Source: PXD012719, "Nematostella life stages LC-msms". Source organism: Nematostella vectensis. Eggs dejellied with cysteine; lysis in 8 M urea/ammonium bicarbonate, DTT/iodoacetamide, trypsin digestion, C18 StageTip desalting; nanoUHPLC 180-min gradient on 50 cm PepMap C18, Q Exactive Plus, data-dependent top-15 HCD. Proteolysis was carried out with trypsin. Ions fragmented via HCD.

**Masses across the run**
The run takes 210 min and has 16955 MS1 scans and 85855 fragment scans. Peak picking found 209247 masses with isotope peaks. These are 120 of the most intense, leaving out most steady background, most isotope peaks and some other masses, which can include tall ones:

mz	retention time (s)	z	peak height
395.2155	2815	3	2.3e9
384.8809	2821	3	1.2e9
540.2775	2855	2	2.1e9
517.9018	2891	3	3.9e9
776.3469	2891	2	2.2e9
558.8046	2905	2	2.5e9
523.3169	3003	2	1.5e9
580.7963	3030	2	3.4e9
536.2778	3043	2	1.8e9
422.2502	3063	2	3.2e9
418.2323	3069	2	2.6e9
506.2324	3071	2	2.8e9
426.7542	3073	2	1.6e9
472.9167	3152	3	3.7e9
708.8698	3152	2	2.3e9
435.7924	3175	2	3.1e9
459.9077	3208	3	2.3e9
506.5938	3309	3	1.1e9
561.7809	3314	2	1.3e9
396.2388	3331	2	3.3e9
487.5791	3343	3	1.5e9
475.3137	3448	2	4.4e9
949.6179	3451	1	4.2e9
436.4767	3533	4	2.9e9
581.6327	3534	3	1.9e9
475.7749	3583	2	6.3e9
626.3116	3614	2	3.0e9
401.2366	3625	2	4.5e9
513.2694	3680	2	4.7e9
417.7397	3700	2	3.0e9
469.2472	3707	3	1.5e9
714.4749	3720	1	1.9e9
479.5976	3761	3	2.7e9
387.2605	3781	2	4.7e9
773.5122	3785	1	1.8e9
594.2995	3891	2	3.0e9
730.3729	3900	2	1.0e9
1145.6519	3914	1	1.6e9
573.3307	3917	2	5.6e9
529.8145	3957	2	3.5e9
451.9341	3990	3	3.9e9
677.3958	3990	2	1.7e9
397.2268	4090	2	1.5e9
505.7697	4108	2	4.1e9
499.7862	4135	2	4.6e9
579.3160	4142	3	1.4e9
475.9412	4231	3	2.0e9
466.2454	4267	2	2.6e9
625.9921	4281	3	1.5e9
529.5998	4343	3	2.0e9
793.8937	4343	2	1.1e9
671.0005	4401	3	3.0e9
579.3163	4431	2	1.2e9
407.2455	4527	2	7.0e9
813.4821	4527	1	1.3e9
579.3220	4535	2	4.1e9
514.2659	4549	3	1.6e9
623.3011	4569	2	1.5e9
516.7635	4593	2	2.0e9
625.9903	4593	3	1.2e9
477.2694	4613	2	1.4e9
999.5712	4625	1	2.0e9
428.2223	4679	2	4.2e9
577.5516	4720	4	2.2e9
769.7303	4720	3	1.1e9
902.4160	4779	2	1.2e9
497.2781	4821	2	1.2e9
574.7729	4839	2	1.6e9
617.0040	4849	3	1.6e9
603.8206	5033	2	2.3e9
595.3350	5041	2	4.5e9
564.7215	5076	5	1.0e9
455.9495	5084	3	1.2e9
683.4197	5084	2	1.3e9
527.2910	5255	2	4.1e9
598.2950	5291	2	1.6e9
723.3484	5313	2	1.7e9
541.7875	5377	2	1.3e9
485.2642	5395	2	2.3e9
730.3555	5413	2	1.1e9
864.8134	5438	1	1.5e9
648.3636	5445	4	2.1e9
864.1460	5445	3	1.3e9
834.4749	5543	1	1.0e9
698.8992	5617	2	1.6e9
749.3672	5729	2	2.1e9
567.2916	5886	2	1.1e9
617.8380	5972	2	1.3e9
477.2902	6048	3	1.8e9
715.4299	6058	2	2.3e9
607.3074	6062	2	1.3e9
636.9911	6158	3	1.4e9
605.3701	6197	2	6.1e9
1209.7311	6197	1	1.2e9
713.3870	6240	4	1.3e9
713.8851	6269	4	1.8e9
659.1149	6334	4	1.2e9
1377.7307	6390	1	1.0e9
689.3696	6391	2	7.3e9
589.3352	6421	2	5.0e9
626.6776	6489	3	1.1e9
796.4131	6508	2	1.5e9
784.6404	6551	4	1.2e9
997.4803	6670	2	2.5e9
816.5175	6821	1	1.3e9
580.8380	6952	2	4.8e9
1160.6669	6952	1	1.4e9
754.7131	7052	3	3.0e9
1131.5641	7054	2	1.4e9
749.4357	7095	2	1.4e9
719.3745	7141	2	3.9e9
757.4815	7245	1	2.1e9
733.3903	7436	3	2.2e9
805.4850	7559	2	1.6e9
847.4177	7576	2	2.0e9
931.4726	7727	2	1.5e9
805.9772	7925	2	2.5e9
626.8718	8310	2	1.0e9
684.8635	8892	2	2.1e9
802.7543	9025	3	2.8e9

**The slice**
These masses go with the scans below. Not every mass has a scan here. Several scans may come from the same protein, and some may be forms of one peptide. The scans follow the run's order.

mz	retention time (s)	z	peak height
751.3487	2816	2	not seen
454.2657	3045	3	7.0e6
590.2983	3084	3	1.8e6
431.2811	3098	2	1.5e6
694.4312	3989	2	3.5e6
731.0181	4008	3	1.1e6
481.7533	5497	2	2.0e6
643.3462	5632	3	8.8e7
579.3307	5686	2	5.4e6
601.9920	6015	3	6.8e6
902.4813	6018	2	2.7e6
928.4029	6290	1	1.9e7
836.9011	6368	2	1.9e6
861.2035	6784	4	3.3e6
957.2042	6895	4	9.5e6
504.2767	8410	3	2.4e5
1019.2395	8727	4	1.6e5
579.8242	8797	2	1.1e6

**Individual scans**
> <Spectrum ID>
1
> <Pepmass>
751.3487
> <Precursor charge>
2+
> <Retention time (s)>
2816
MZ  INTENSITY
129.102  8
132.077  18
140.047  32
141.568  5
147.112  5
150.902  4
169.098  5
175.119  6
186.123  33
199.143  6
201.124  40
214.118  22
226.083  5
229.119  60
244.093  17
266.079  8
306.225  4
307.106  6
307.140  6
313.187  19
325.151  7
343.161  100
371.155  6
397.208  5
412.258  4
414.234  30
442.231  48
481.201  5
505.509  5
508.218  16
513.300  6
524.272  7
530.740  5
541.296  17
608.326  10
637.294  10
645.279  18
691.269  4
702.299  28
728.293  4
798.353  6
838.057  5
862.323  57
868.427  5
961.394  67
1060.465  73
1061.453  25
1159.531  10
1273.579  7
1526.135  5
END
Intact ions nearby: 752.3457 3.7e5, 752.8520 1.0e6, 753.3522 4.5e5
Ranking:
  VENVVVC[Carbamidomethyl]GHSNC[Carbamidomethyl]K	99%
Interpreted peaks: 343.16 b3 | 1060.47 y9 | 961.39 y8 | 229.12 b2 | 862.32 y7 | 442.23 b4 | 201.12 a2 | 186.12 int(NV-CO) | 414.23 a4 | 702.30 y6 | 214.12 int(NV) | 313.19 int(NVV) | 645.28 y5 | 244.09 int(EN) | 541.30 b5 | 508.22 y4 | 1159.53 y10 | 637.29 y11^2+ | 129.10 y1-H2O | 1273.58 y11 | 524.27 b5-NH3 | 325.15 b3-H2O | 513.30 a5 | 199.14 int(VV) | 307.14 y2 | 226.08 int(EN-H2O) | 530.74 y9^2+ | 481.20 y8^2+ | 147.11 y1 | 412.26 int(NVVV)

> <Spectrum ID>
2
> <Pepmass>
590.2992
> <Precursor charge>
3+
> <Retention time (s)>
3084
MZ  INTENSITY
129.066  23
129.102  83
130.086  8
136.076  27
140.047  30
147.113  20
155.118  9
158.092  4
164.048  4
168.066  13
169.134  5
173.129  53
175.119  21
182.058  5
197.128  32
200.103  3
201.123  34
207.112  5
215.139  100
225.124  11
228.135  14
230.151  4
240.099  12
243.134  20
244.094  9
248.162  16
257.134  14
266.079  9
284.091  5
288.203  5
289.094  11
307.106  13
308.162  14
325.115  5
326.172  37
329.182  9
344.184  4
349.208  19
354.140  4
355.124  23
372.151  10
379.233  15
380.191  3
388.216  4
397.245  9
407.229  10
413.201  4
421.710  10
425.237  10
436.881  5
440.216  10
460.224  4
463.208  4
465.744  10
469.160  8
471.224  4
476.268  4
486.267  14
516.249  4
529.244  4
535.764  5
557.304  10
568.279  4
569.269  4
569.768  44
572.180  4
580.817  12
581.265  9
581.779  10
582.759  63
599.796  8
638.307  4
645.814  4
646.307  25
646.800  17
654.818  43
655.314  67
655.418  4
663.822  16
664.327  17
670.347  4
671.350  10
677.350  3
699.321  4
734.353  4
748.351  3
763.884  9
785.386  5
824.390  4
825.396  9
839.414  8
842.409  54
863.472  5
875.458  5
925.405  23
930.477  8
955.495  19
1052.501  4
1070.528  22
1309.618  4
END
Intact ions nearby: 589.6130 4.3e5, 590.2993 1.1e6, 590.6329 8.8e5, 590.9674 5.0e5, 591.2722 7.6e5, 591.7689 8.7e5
Ranking:
  EITVQQDIGNNAHTTK	99%
Interpreted peaks: 215.14 a2 | 129.10 y1-H2O | 655.31 y12-NH3^2+ | 842.41 y8 | 654.82 y12-H2O^2+ | 326.17 b3-H2O | 1070.53 y10 | 243.13 b2 | 147.11 y1 | 349.21 y3 | 955.50 y9 | 664.33 y12^2+ M+1 | 663.82 y12^2+ | 248.16 y2 | 486.27 y4 | 225.12 b2-H2O | 425.24 b4-H2O | 421.71 y8^2+ | 671.35 y6 | 557.30 y5 | 372.15 int(QQD) | 763.88 y14^2+ | 329.18 int(TVQ) | 825.40 y8-NH3 | 599.80 y11^2+ | 130.09 y1-NH3 | 785.39 y7 | 535.76 y10^2+ | 230.15 y2-H2O | 824.39 y8-H2O | 1052.50 y10-H2O | 1309.62 y12-NH3 | 344.18 b3 | 413.20 y8-NH3^2+

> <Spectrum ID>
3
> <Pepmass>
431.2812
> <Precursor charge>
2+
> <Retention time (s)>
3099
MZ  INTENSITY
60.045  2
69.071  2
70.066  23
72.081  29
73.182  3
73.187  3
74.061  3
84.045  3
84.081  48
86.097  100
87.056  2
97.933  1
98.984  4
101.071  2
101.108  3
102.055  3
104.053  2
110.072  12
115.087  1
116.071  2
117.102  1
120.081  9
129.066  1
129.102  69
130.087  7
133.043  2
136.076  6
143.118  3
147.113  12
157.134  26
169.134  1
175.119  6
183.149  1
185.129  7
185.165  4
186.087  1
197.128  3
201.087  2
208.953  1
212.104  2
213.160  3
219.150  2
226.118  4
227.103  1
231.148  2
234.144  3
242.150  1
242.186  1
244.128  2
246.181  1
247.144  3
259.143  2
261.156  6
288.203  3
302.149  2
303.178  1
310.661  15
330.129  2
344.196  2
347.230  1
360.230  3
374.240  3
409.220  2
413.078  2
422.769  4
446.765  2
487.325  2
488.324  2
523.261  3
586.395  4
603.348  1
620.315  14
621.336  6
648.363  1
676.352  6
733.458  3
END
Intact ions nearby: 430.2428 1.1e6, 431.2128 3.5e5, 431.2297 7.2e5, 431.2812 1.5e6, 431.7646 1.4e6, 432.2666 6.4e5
Ranking:
  KFVLINK	99%
Interpreted peaks: 86.10 imm. L/I | 129.10 y1-H2O | 84.08 imm. K-NH3 | 72.08 imm. V | 147.11 y1 | 120.08 imm. F | 130.09 y1-NH3 | 261.16 y2 | 422.77 precursor-NH3^2+ | 586.40 y5 | 360.23 int(FVL) | 101.11 a1 | 374.24 y3 | 733.46 y6 | 488.32 b4 | 87.06 imm. N | 244.13 y2-NH3 | 259.14 b2-NH3 | 487.33 y4

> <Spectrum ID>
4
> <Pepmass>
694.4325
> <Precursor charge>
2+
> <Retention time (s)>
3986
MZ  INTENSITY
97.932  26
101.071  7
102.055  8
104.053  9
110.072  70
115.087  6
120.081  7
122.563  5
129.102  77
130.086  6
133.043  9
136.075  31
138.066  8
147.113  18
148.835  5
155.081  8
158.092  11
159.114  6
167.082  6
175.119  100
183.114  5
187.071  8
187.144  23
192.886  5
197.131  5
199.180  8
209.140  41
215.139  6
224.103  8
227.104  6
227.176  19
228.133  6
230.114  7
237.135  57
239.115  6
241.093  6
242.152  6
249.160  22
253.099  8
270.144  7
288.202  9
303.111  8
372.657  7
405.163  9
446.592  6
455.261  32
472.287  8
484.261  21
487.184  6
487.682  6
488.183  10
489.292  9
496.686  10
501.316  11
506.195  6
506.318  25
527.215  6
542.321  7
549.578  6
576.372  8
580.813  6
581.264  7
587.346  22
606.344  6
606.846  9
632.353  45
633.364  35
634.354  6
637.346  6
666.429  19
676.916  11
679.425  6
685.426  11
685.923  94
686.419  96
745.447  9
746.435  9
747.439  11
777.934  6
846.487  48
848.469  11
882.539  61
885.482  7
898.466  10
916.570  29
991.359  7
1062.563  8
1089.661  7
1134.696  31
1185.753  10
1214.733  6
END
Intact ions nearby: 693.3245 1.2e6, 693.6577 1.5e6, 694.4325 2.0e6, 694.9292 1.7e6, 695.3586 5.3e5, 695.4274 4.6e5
Ranking:
  HVLRPSLLPSLR	90%
Interpreted peaks: 175.12 y1 | 686.42 precursor-NH3^2+ M+1 | 685.92 precursor-NH3^2+ | 110.07 imm. H | 882.54 y8 | 237.14 b2 | 209.14 a2 | 455.26 y4-NH3 | 1134.70 y10-NH3 | 916.57 b8 | 506.32 b4 | 685.43 precursor-H2O^2+ | 158.09 y1-NH3 | 288.20 y2 | 489.29 b4-NH3 | 472.29 y4 | 542.32 b10-NH3^2+

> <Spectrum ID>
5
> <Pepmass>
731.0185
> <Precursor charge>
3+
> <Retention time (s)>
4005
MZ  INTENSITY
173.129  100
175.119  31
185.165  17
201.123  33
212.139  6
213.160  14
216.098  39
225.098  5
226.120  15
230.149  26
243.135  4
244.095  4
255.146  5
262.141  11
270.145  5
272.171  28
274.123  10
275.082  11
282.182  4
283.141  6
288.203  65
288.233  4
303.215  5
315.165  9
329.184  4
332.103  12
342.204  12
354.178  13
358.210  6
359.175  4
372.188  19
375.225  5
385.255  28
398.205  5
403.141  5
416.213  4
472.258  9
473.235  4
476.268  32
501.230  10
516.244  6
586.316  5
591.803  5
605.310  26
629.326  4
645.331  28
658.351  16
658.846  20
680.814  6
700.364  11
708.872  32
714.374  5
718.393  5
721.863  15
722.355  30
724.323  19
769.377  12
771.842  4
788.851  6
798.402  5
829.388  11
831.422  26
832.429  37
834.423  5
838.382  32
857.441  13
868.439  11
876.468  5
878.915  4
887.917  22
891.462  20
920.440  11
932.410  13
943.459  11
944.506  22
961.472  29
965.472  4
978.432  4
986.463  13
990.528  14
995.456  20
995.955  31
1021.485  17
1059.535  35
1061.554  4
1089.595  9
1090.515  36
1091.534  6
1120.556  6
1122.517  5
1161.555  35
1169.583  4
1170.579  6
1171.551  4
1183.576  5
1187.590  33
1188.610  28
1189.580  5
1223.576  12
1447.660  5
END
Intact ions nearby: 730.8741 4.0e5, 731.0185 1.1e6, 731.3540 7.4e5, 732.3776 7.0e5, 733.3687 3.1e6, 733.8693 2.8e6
Ranking:
  SLSQVVESHTC[Carbamidomethyl]QQTETLDK at M+1	99%
Interpreted peaks: 173.13 a2 | 201.12 b2 | 838.38 y14^2+ | 476.27 y4 | 995.96 y17^2+ M+1 | 605.31 y5 | 887.92 y15^2+ | 995.46 y17^2+ | 724.32 y12^2+ | 986.46 y17-H2O^2+ | 1223.58 y10 | 829.39 y14-H2O^2+ | 262.14 y2 | 315.17 int(SQV) | 788.85 y13^2+ | 680.81 y11^2+ | 375.23 y3 | 270.15 b3-H2O | 834.42 y7 | 1122.52 y9 | 1447.66 y12 | 398.21 b4-H2O | 329.18 int(LSQ) | 416.21 b4 | 473.24 y8-NH3^2+ | 878.92 y15-H2O^2+

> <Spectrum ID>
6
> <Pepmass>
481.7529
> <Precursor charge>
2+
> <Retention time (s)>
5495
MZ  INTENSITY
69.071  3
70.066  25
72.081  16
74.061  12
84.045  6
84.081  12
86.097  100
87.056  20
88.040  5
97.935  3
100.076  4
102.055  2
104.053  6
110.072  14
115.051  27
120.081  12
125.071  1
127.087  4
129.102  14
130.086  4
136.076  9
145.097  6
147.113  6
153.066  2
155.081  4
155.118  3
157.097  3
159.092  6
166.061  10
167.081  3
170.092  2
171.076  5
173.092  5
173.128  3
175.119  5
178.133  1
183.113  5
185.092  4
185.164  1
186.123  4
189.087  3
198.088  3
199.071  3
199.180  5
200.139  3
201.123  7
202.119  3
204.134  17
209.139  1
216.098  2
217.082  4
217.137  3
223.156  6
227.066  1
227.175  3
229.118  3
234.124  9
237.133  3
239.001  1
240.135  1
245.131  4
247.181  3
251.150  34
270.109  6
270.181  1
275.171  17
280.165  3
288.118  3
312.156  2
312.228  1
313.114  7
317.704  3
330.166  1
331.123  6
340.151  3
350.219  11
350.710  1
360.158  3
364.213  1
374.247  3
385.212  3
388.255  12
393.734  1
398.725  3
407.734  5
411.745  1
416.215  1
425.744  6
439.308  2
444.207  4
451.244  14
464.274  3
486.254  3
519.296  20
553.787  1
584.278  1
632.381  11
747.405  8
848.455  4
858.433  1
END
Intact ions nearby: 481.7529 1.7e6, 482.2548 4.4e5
Ranking:
  NTDLSERK	55%
  none of these	45%
Interpreted peaks: 86.10 imm. L/I | 519.30 y4 | 87.06 a1 | 129.10 y1-H2O | 74.06 imm. T | 84.08 imm. K-NH3 | 632.38 y5 | 747.41 y6 | 313.11 b3-H2O | 84.05 imm. E-H2O | 331.12 b3 | 147.11 y1 | 88.04 imm. D | 130.09 y1-NH3 | 848.46 y7 | 444.21 b4 | 199.07 b2-NH3 | 198.09 b2-H2O | 216.10 b2 | 312.16 int(TDL-H2O) | 102.06 imm. E | 416.22 y7-NH3^2+ | 330.17 int(TDL)

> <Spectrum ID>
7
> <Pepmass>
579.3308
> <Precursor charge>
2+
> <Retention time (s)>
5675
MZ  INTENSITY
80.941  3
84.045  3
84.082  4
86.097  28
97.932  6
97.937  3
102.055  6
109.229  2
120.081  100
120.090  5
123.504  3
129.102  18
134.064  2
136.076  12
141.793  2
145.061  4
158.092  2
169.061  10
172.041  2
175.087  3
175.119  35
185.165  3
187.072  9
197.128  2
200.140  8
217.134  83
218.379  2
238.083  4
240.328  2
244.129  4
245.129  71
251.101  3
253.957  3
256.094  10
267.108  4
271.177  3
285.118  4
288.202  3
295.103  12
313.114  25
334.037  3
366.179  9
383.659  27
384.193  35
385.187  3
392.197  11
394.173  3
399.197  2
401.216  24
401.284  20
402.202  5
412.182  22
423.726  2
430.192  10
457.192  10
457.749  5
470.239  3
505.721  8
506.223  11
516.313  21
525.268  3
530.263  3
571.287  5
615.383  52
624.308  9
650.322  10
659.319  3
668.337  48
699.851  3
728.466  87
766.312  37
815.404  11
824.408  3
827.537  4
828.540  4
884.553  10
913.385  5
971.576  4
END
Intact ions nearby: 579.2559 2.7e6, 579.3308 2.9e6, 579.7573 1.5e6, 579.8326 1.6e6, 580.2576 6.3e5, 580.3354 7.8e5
Ranking:
  EGSGVIVDLIR	99%
Interpreted peaks: 728.47 y6 | 615.38 y5 | 175.12 y1 | 86.10 imm. L/I | 313.11 b4-H2O | 412.18 b5-H2O | 516.31 y4 | 401.28 y3 | 884.55 y8 | 169.06 b2-H2O | 256.09 b3-H2O | 430.19 b5 | 187.07 b2 | 102.06 a1 | 828.54 y7 M+1 | 827.54 y7 | 971.58 y9 | 244.13 int(SGV) | 84.05 imm. E-H2O | 525.27 b6-H2O | 271.18 y2-NH3 | 288.20 y2 | 158.09 y1-NH3

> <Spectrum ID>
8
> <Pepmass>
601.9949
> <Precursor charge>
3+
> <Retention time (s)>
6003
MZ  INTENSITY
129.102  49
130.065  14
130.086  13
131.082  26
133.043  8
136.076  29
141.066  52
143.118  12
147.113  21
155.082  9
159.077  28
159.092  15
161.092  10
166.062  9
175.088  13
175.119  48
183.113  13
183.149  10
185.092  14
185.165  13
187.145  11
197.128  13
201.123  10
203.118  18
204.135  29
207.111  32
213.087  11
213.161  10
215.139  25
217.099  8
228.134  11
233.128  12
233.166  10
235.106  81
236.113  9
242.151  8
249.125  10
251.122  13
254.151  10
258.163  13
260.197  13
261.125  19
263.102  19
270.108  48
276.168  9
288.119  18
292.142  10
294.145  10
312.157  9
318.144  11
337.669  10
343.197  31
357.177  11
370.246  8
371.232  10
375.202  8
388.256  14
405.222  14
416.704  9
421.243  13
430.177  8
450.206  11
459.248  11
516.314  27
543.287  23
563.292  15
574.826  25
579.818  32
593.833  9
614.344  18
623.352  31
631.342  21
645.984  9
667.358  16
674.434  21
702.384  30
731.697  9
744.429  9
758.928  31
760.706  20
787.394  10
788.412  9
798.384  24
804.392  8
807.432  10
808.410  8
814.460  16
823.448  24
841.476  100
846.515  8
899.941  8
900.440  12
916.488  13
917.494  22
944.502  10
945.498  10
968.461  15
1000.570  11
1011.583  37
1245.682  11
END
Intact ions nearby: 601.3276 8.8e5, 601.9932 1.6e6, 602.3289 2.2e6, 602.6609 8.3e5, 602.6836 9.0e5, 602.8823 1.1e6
Ranking:
  GTEISAPHGIPLDLLDR	90%
Interpreted peaks: 841.48 y7 | 141.07 b2-H2O | 175.12 y1 | 270.11 b3-H2O | 1011.58 y9 | 623.35 y11^2+ | 758.93 y14^2+ | 702.38 y13^2+ | 159.08 b2 | 516.31 y4 | 131.08 a2 | 574.83 y10^2+ | 823.45 y15^2+ | 631.34 y5 | 614.34 y11-H2O^2+ | 288.12 b3 | 405.22 int(PHGI) | 421.24 y7^2+ | 1245.68 y11 | 292.14 int(PHG) | 416.70 b9-H2O^2+ | 744.43 y6

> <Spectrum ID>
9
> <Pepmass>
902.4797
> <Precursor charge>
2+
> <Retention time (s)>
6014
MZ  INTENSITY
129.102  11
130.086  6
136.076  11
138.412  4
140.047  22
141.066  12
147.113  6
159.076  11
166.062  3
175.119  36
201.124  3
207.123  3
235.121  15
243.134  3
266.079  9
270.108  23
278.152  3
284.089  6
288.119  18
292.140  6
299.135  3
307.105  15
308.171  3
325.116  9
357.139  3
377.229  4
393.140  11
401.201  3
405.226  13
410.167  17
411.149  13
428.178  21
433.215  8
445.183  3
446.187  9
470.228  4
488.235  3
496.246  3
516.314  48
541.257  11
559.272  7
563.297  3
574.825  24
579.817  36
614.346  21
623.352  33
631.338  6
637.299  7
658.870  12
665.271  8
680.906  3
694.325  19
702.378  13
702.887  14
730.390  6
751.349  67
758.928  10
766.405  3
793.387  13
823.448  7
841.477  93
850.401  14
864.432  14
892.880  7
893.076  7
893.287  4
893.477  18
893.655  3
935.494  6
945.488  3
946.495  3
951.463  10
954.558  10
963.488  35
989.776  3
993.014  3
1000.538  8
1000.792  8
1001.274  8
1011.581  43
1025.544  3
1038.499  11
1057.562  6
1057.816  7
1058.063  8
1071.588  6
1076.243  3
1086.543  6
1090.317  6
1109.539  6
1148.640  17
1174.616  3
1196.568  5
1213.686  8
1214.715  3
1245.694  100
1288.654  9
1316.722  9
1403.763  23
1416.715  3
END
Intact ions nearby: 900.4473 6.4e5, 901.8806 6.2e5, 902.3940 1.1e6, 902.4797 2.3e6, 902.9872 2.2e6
The same neutral mass as scan 8, at another charge and at about the same time. The peaks in common include scan 8's y7, y9, y10^2+, y11, y11^2+, y13^2+, y14^2+ and y15^2+.
Ranking:
  GTEISAPHGIPLDLLDR	99%
Interpreted peaks: 1245.69 y11 | 841.48 y7 | 516.31 y4 | 1011.58 y9 | 175.12 y1 | 963.49 b10 | 623.35 y11^2+ | 574.83 y10^2+ | 270.11 b3-H2O | 1403.76 y13 | 614.35 y11-H2O^2+ | 893.48 precursor-H2O^2+ | 288.12 b3 | 1148.64 y10 | 235.12 int(PH) | 850.40 b9 | 793.39 b8 | 702.38 y13^2+ | 405.23 int(PHGI) | 141.07 b2-H2O | 658.87 y12^2+ | 159.08 b2 | 541.26 b6-H2O | 758.93 y14^2+ | 954.56 y8 | 1316.72 y12 | 1288.65 b13 | 559.27 b6 | 823.45 y15^2+ | 935.49 a10 | 292.14 int(PHG) | 631.34 y5 | 470.23 b5-H2O | 401.20 b4 | 488.24 b5 | 201.12 int(IS) | 207.12 int(PH-CO) | 243.13 int(EI) | 308.17 int(HGI)
Looks chimeric with: GGGGSFGYSYGGGSGGGFSASSLGGGFGGGSR, charge 3, m/z 902.39; its peaks: 433.22 y5 | 694.33 y8 | 751.35 y9 | 864.43 y10 | 951.46 y11 | 1038.50 y12 | 1109.54 y13 | 1196.57 y14

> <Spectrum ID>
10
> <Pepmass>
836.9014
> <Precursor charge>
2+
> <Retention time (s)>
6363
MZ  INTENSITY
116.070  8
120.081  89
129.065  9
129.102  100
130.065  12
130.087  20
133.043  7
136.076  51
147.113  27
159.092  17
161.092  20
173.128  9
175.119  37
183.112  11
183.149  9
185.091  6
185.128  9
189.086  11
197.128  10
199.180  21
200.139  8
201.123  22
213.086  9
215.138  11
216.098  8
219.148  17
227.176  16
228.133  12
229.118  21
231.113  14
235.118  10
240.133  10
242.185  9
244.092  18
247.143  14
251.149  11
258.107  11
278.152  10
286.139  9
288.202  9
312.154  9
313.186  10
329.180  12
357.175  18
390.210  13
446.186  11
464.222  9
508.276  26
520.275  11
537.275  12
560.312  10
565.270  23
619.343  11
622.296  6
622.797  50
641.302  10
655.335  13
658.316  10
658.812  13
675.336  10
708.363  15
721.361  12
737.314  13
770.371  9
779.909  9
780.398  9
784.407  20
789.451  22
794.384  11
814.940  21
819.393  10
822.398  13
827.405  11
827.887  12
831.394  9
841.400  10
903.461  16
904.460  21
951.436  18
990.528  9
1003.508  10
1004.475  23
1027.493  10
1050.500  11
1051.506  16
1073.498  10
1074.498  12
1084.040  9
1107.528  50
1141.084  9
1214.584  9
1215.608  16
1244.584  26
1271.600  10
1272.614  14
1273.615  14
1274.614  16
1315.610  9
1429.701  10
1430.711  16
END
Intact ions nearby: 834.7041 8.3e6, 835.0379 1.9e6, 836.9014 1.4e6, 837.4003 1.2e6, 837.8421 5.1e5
Ranking:
  GADLAHGVENLMSAMR at M+1	99%
Interpreted peaks: 1107.53 y10 | 622.80 y11^2+ | 175.12 y1 | 1244.58 y11 | 565.27 b6 | 244.09 b3 | 951.44 y8 | 357.18 b4 | 1051.51 y9 M+1 | 658.81 y12^2+ M+1 | 822.40 y7 | 721.36 b8 | 827.89 precursor-NH3^2+ | 329.18 a4 | 537.28 a6 | 1050.50 y9 | 827.41 precursor-H2O^2+ | 658.32 y12^2+ | 286.14 int(GVE) | 1315.61 y12 | 129.07 b2 | 464.22 y4 | 216.10 a3 | 622.30 b7

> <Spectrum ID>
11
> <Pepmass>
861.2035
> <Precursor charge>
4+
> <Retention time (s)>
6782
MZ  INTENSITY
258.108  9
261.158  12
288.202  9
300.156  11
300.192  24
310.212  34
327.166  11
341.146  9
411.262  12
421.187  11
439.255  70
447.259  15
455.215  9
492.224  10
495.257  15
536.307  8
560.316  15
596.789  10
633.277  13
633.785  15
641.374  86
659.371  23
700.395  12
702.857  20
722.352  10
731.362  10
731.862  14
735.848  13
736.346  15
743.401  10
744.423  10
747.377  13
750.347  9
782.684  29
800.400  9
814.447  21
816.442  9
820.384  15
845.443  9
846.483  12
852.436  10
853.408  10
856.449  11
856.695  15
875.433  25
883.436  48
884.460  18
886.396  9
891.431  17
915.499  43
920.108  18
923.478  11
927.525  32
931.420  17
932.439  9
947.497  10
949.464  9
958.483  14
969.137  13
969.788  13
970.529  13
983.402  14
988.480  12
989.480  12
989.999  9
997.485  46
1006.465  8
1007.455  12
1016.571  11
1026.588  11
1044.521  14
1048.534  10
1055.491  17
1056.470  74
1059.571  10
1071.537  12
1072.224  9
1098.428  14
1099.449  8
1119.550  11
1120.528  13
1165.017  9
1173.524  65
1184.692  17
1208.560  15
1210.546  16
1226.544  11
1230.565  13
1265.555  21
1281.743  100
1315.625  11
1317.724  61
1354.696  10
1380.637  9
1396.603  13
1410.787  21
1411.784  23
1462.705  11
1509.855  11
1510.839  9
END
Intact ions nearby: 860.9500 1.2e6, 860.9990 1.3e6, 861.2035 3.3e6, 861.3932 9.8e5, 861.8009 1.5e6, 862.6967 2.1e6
Ranking: unidentified

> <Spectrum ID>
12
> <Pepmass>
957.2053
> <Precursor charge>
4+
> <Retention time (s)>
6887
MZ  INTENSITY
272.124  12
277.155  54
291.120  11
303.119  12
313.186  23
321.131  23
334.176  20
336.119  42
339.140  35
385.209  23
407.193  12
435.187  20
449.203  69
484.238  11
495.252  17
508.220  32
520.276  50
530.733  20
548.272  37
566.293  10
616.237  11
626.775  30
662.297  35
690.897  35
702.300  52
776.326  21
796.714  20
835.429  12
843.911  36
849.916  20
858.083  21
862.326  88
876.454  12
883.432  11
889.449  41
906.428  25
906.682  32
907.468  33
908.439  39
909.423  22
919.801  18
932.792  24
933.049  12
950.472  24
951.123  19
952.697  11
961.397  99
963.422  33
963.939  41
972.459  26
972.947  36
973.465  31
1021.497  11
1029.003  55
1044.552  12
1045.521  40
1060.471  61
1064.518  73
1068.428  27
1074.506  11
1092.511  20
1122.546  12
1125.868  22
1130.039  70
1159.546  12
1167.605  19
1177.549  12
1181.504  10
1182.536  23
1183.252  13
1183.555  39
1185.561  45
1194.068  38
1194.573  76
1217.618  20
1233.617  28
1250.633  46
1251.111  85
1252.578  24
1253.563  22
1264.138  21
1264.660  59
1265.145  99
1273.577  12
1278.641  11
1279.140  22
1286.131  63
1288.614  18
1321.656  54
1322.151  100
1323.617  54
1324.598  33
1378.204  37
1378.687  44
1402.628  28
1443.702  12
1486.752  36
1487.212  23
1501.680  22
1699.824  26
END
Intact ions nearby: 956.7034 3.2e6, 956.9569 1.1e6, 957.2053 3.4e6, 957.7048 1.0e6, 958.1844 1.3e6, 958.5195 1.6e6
Ranking:
  LYGDVGSC[Carbamidomethyl]SELAALQMAIQEGKVENVVVC[Carbamidomethyl]GHSNC[Carbamidomethyl]K at M+3	99%
Interpreted peaks: 1322.15 y24^2+ M+1 | 961.40 y8 | 862.33 y7 | 1194.57 y21^2+ M+1 | 1064.52 y19^2+ | 1130.04 y20^2+ | 449.20 b4 | 1286.13 y23^2+ | 1060.47 y9 | 1029.00 y18^2+ | 1321.66 y24^2+ | 1323.62 b25-H2O^2+ | 277.16 b2 | 702.30 y6 | 520.28 a5 | 1250.63 y22^2+ | 1185.56 y21-NH3^2+ | 336.12 int(YGD) | 963.94 y17-NH3^2+ | 908.44 y16^2+ | 1194.07 y21^2+ | 1378.20 y25^2+ | 548.27 b5 | 843.91 y15^2+ | 339.14 int(HSN) | 508.22 y4 | 1402.63 y12 | 1068.43 b10 | 972.46 y17^2+ | 321.13 y8^3+ | 313.19 int(ALQ) | 385.21 int(ELAA) | 1501.68 y13 | 530.73 y9^2+ | 1092.51 y30^3+ | 435.19 int(YGDV) | 334.18 b3 | 272.12 int(GDV) | 1159.55 y10 | 1273.58 y11 | 1181.50 b11

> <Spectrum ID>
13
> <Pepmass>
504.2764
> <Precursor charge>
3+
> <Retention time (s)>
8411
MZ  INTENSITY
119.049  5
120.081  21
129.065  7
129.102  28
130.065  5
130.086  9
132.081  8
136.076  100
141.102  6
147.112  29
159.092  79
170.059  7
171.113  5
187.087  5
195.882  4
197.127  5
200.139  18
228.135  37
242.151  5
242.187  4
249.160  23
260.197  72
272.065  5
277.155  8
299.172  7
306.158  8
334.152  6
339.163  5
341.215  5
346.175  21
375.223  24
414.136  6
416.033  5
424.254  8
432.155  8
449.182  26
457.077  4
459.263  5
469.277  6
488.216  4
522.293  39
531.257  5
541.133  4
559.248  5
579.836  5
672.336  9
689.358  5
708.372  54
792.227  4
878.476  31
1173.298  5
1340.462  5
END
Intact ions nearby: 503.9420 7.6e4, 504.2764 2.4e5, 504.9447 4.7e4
Ranking:
  GALNLYGLWFDIK at M+1	99%
Interpreted peaks: 136.08 imm. Y | 159.09 imm. W | 260.20 y2 | 708.37 y5 | 522.29 y4 | 228.14 int(LN) | 878.48 y7 | 147.11 y1 | 129.10 y1-H2O | 449.18 int(WFD) | 375.22 y3 | 249.16 int(LY-CO) | 346.18 y5-NH3^2+ | 120.08 imm. F | 200.14 int(LN-CO) | 130.09 y1-NH3 | 672.34 b7-NH3 | 277.16 int(LY) | 129.07 b2 | 299.17 int(ALN) | 469.28 b5 | 339.16 b4-NH3 | 242.15 b3 | 171.11 int(GL) | 341.22 int(LNL) | 689.36 b7 | 242.19 y2-H2O

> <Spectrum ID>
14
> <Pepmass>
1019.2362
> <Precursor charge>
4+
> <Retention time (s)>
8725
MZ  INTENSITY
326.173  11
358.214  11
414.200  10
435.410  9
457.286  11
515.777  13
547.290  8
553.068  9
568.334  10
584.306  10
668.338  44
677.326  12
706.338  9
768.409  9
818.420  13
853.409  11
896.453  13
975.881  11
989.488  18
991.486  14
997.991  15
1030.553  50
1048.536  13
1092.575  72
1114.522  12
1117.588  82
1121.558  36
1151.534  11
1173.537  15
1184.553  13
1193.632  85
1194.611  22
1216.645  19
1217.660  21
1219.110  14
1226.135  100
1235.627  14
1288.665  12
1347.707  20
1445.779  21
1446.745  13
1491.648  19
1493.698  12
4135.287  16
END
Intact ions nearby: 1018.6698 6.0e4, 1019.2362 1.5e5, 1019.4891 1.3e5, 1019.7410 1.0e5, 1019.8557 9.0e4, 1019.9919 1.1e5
Ranking:
  DKSDLFFC[Carbamidomethyl]DYSLMPLFVQENYLMVSPSQASGDLKK at M+1	80%
  DKSDLFFC[Carbamidomethyl]DYSLMPLFVQEN[Deamidated]YLMVSPSQASGDLKK	5%
Interpreted peaks for the first candidate: 1226.14 y22^2+ | 1117.59 y11 | 1030.55 y10 | 1347.71 y13 | 1491.65 b12 | 1216.65 y12 | 989.49 y18-NH3^2+ | 997.99 y18^2+ | 515.78 y10^2+ | 358.21 int(PLF) | 853.41 b7 | 706.34 b6

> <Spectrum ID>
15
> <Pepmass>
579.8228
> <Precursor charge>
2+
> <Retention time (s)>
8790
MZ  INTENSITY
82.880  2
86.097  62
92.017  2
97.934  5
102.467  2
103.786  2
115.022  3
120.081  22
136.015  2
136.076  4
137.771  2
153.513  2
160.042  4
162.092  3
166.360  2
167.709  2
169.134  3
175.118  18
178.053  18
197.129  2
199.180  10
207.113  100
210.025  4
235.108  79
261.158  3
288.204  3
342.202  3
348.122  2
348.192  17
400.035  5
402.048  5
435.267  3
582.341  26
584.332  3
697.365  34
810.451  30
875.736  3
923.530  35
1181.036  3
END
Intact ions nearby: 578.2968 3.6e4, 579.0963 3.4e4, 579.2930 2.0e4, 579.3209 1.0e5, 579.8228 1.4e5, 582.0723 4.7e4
Ranking: unknown

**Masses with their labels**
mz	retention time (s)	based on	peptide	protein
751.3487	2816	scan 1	VENVVVC[Carbamidomethyl]GHSNC[Carbamidomethyl]K	Carbonic anhydrase (A7S717)
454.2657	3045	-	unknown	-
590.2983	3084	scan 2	EITVQQDIGNNAHTTK	Kinesin motor domain-containing protein (A7RH21)
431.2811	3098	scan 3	KFVLINK	Carbonic anhydrase (A7S717)
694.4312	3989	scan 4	HVLRPSLLPSLR	Carbonic anhydrase (A7S717)
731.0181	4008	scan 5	SLSQVVESHTC[Carbamidomethyl]QQTETLDK at M+1	Kinesin motor domain-containing protein (A7RH21)
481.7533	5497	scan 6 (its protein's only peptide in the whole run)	NTDLSERK (uncertain)	SGNH hydrolase-type esterase domain-containing protein (A7T1B4), if the peptide is right (rests on one peptide)
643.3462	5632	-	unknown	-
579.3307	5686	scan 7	EGSGVIVDLIR	RuvB-like helicase (A7S760)
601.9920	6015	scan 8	GTEISAPHGIPLDLLDR	RuvB-like helicase (A7S760)
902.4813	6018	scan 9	GTEISAPHGIPLDLLDR	RuvB-like helicase (A7S760)
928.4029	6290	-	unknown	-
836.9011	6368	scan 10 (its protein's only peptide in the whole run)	GADLAHGVENLMSAMR at M+1	Transcription factor 25 (A7RQ07) (rests on one peptide)
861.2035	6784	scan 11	unknown	-
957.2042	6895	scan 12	LYGDVGSC[Carbamidomethyl]SELAALQMAIQEGKVENVVVC[Carbamidomethyl]GHSNC[Carbamidomethyl]K at M+3	Carbonic anhydrase (A7S717)
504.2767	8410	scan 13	GALNLYGLWFDIK at M+1	Carbonic anhydrase (A7S717)
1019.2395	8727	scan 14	DKSDLFFC[Carbamidomethyl]DYSLMPLFVQENYLMVSPSQASGDLKK at M+1 (uncertain)	Replication factor C subunit 1 (A7SUL3)
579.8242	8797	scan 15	unknown	-

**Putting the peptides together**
- Scans 1, 3, 4, 12 and 13: 5 peptides of Carbonic anhydrase (NEMVEDRAFT_v1g186479, A7S717). These scans cover residues 13-24, 72-106, 202-214 and 227-233 of its 244 residues.
- Scans 2 and 5: 2 peptides of Kinesin motor domain-containing protein (NEMVEDRAFT_v1g238203, A7RH21). These scans cover residues 42-57 and 699-717 of its 1108 residues.
- Scans 7, 8 and 9: 2 peptides of RuvB-like helicase (NEMVEDRAFT_v1g186514, A7S760). These scans cover residues 47-57 and 340-356 of its 455 residues.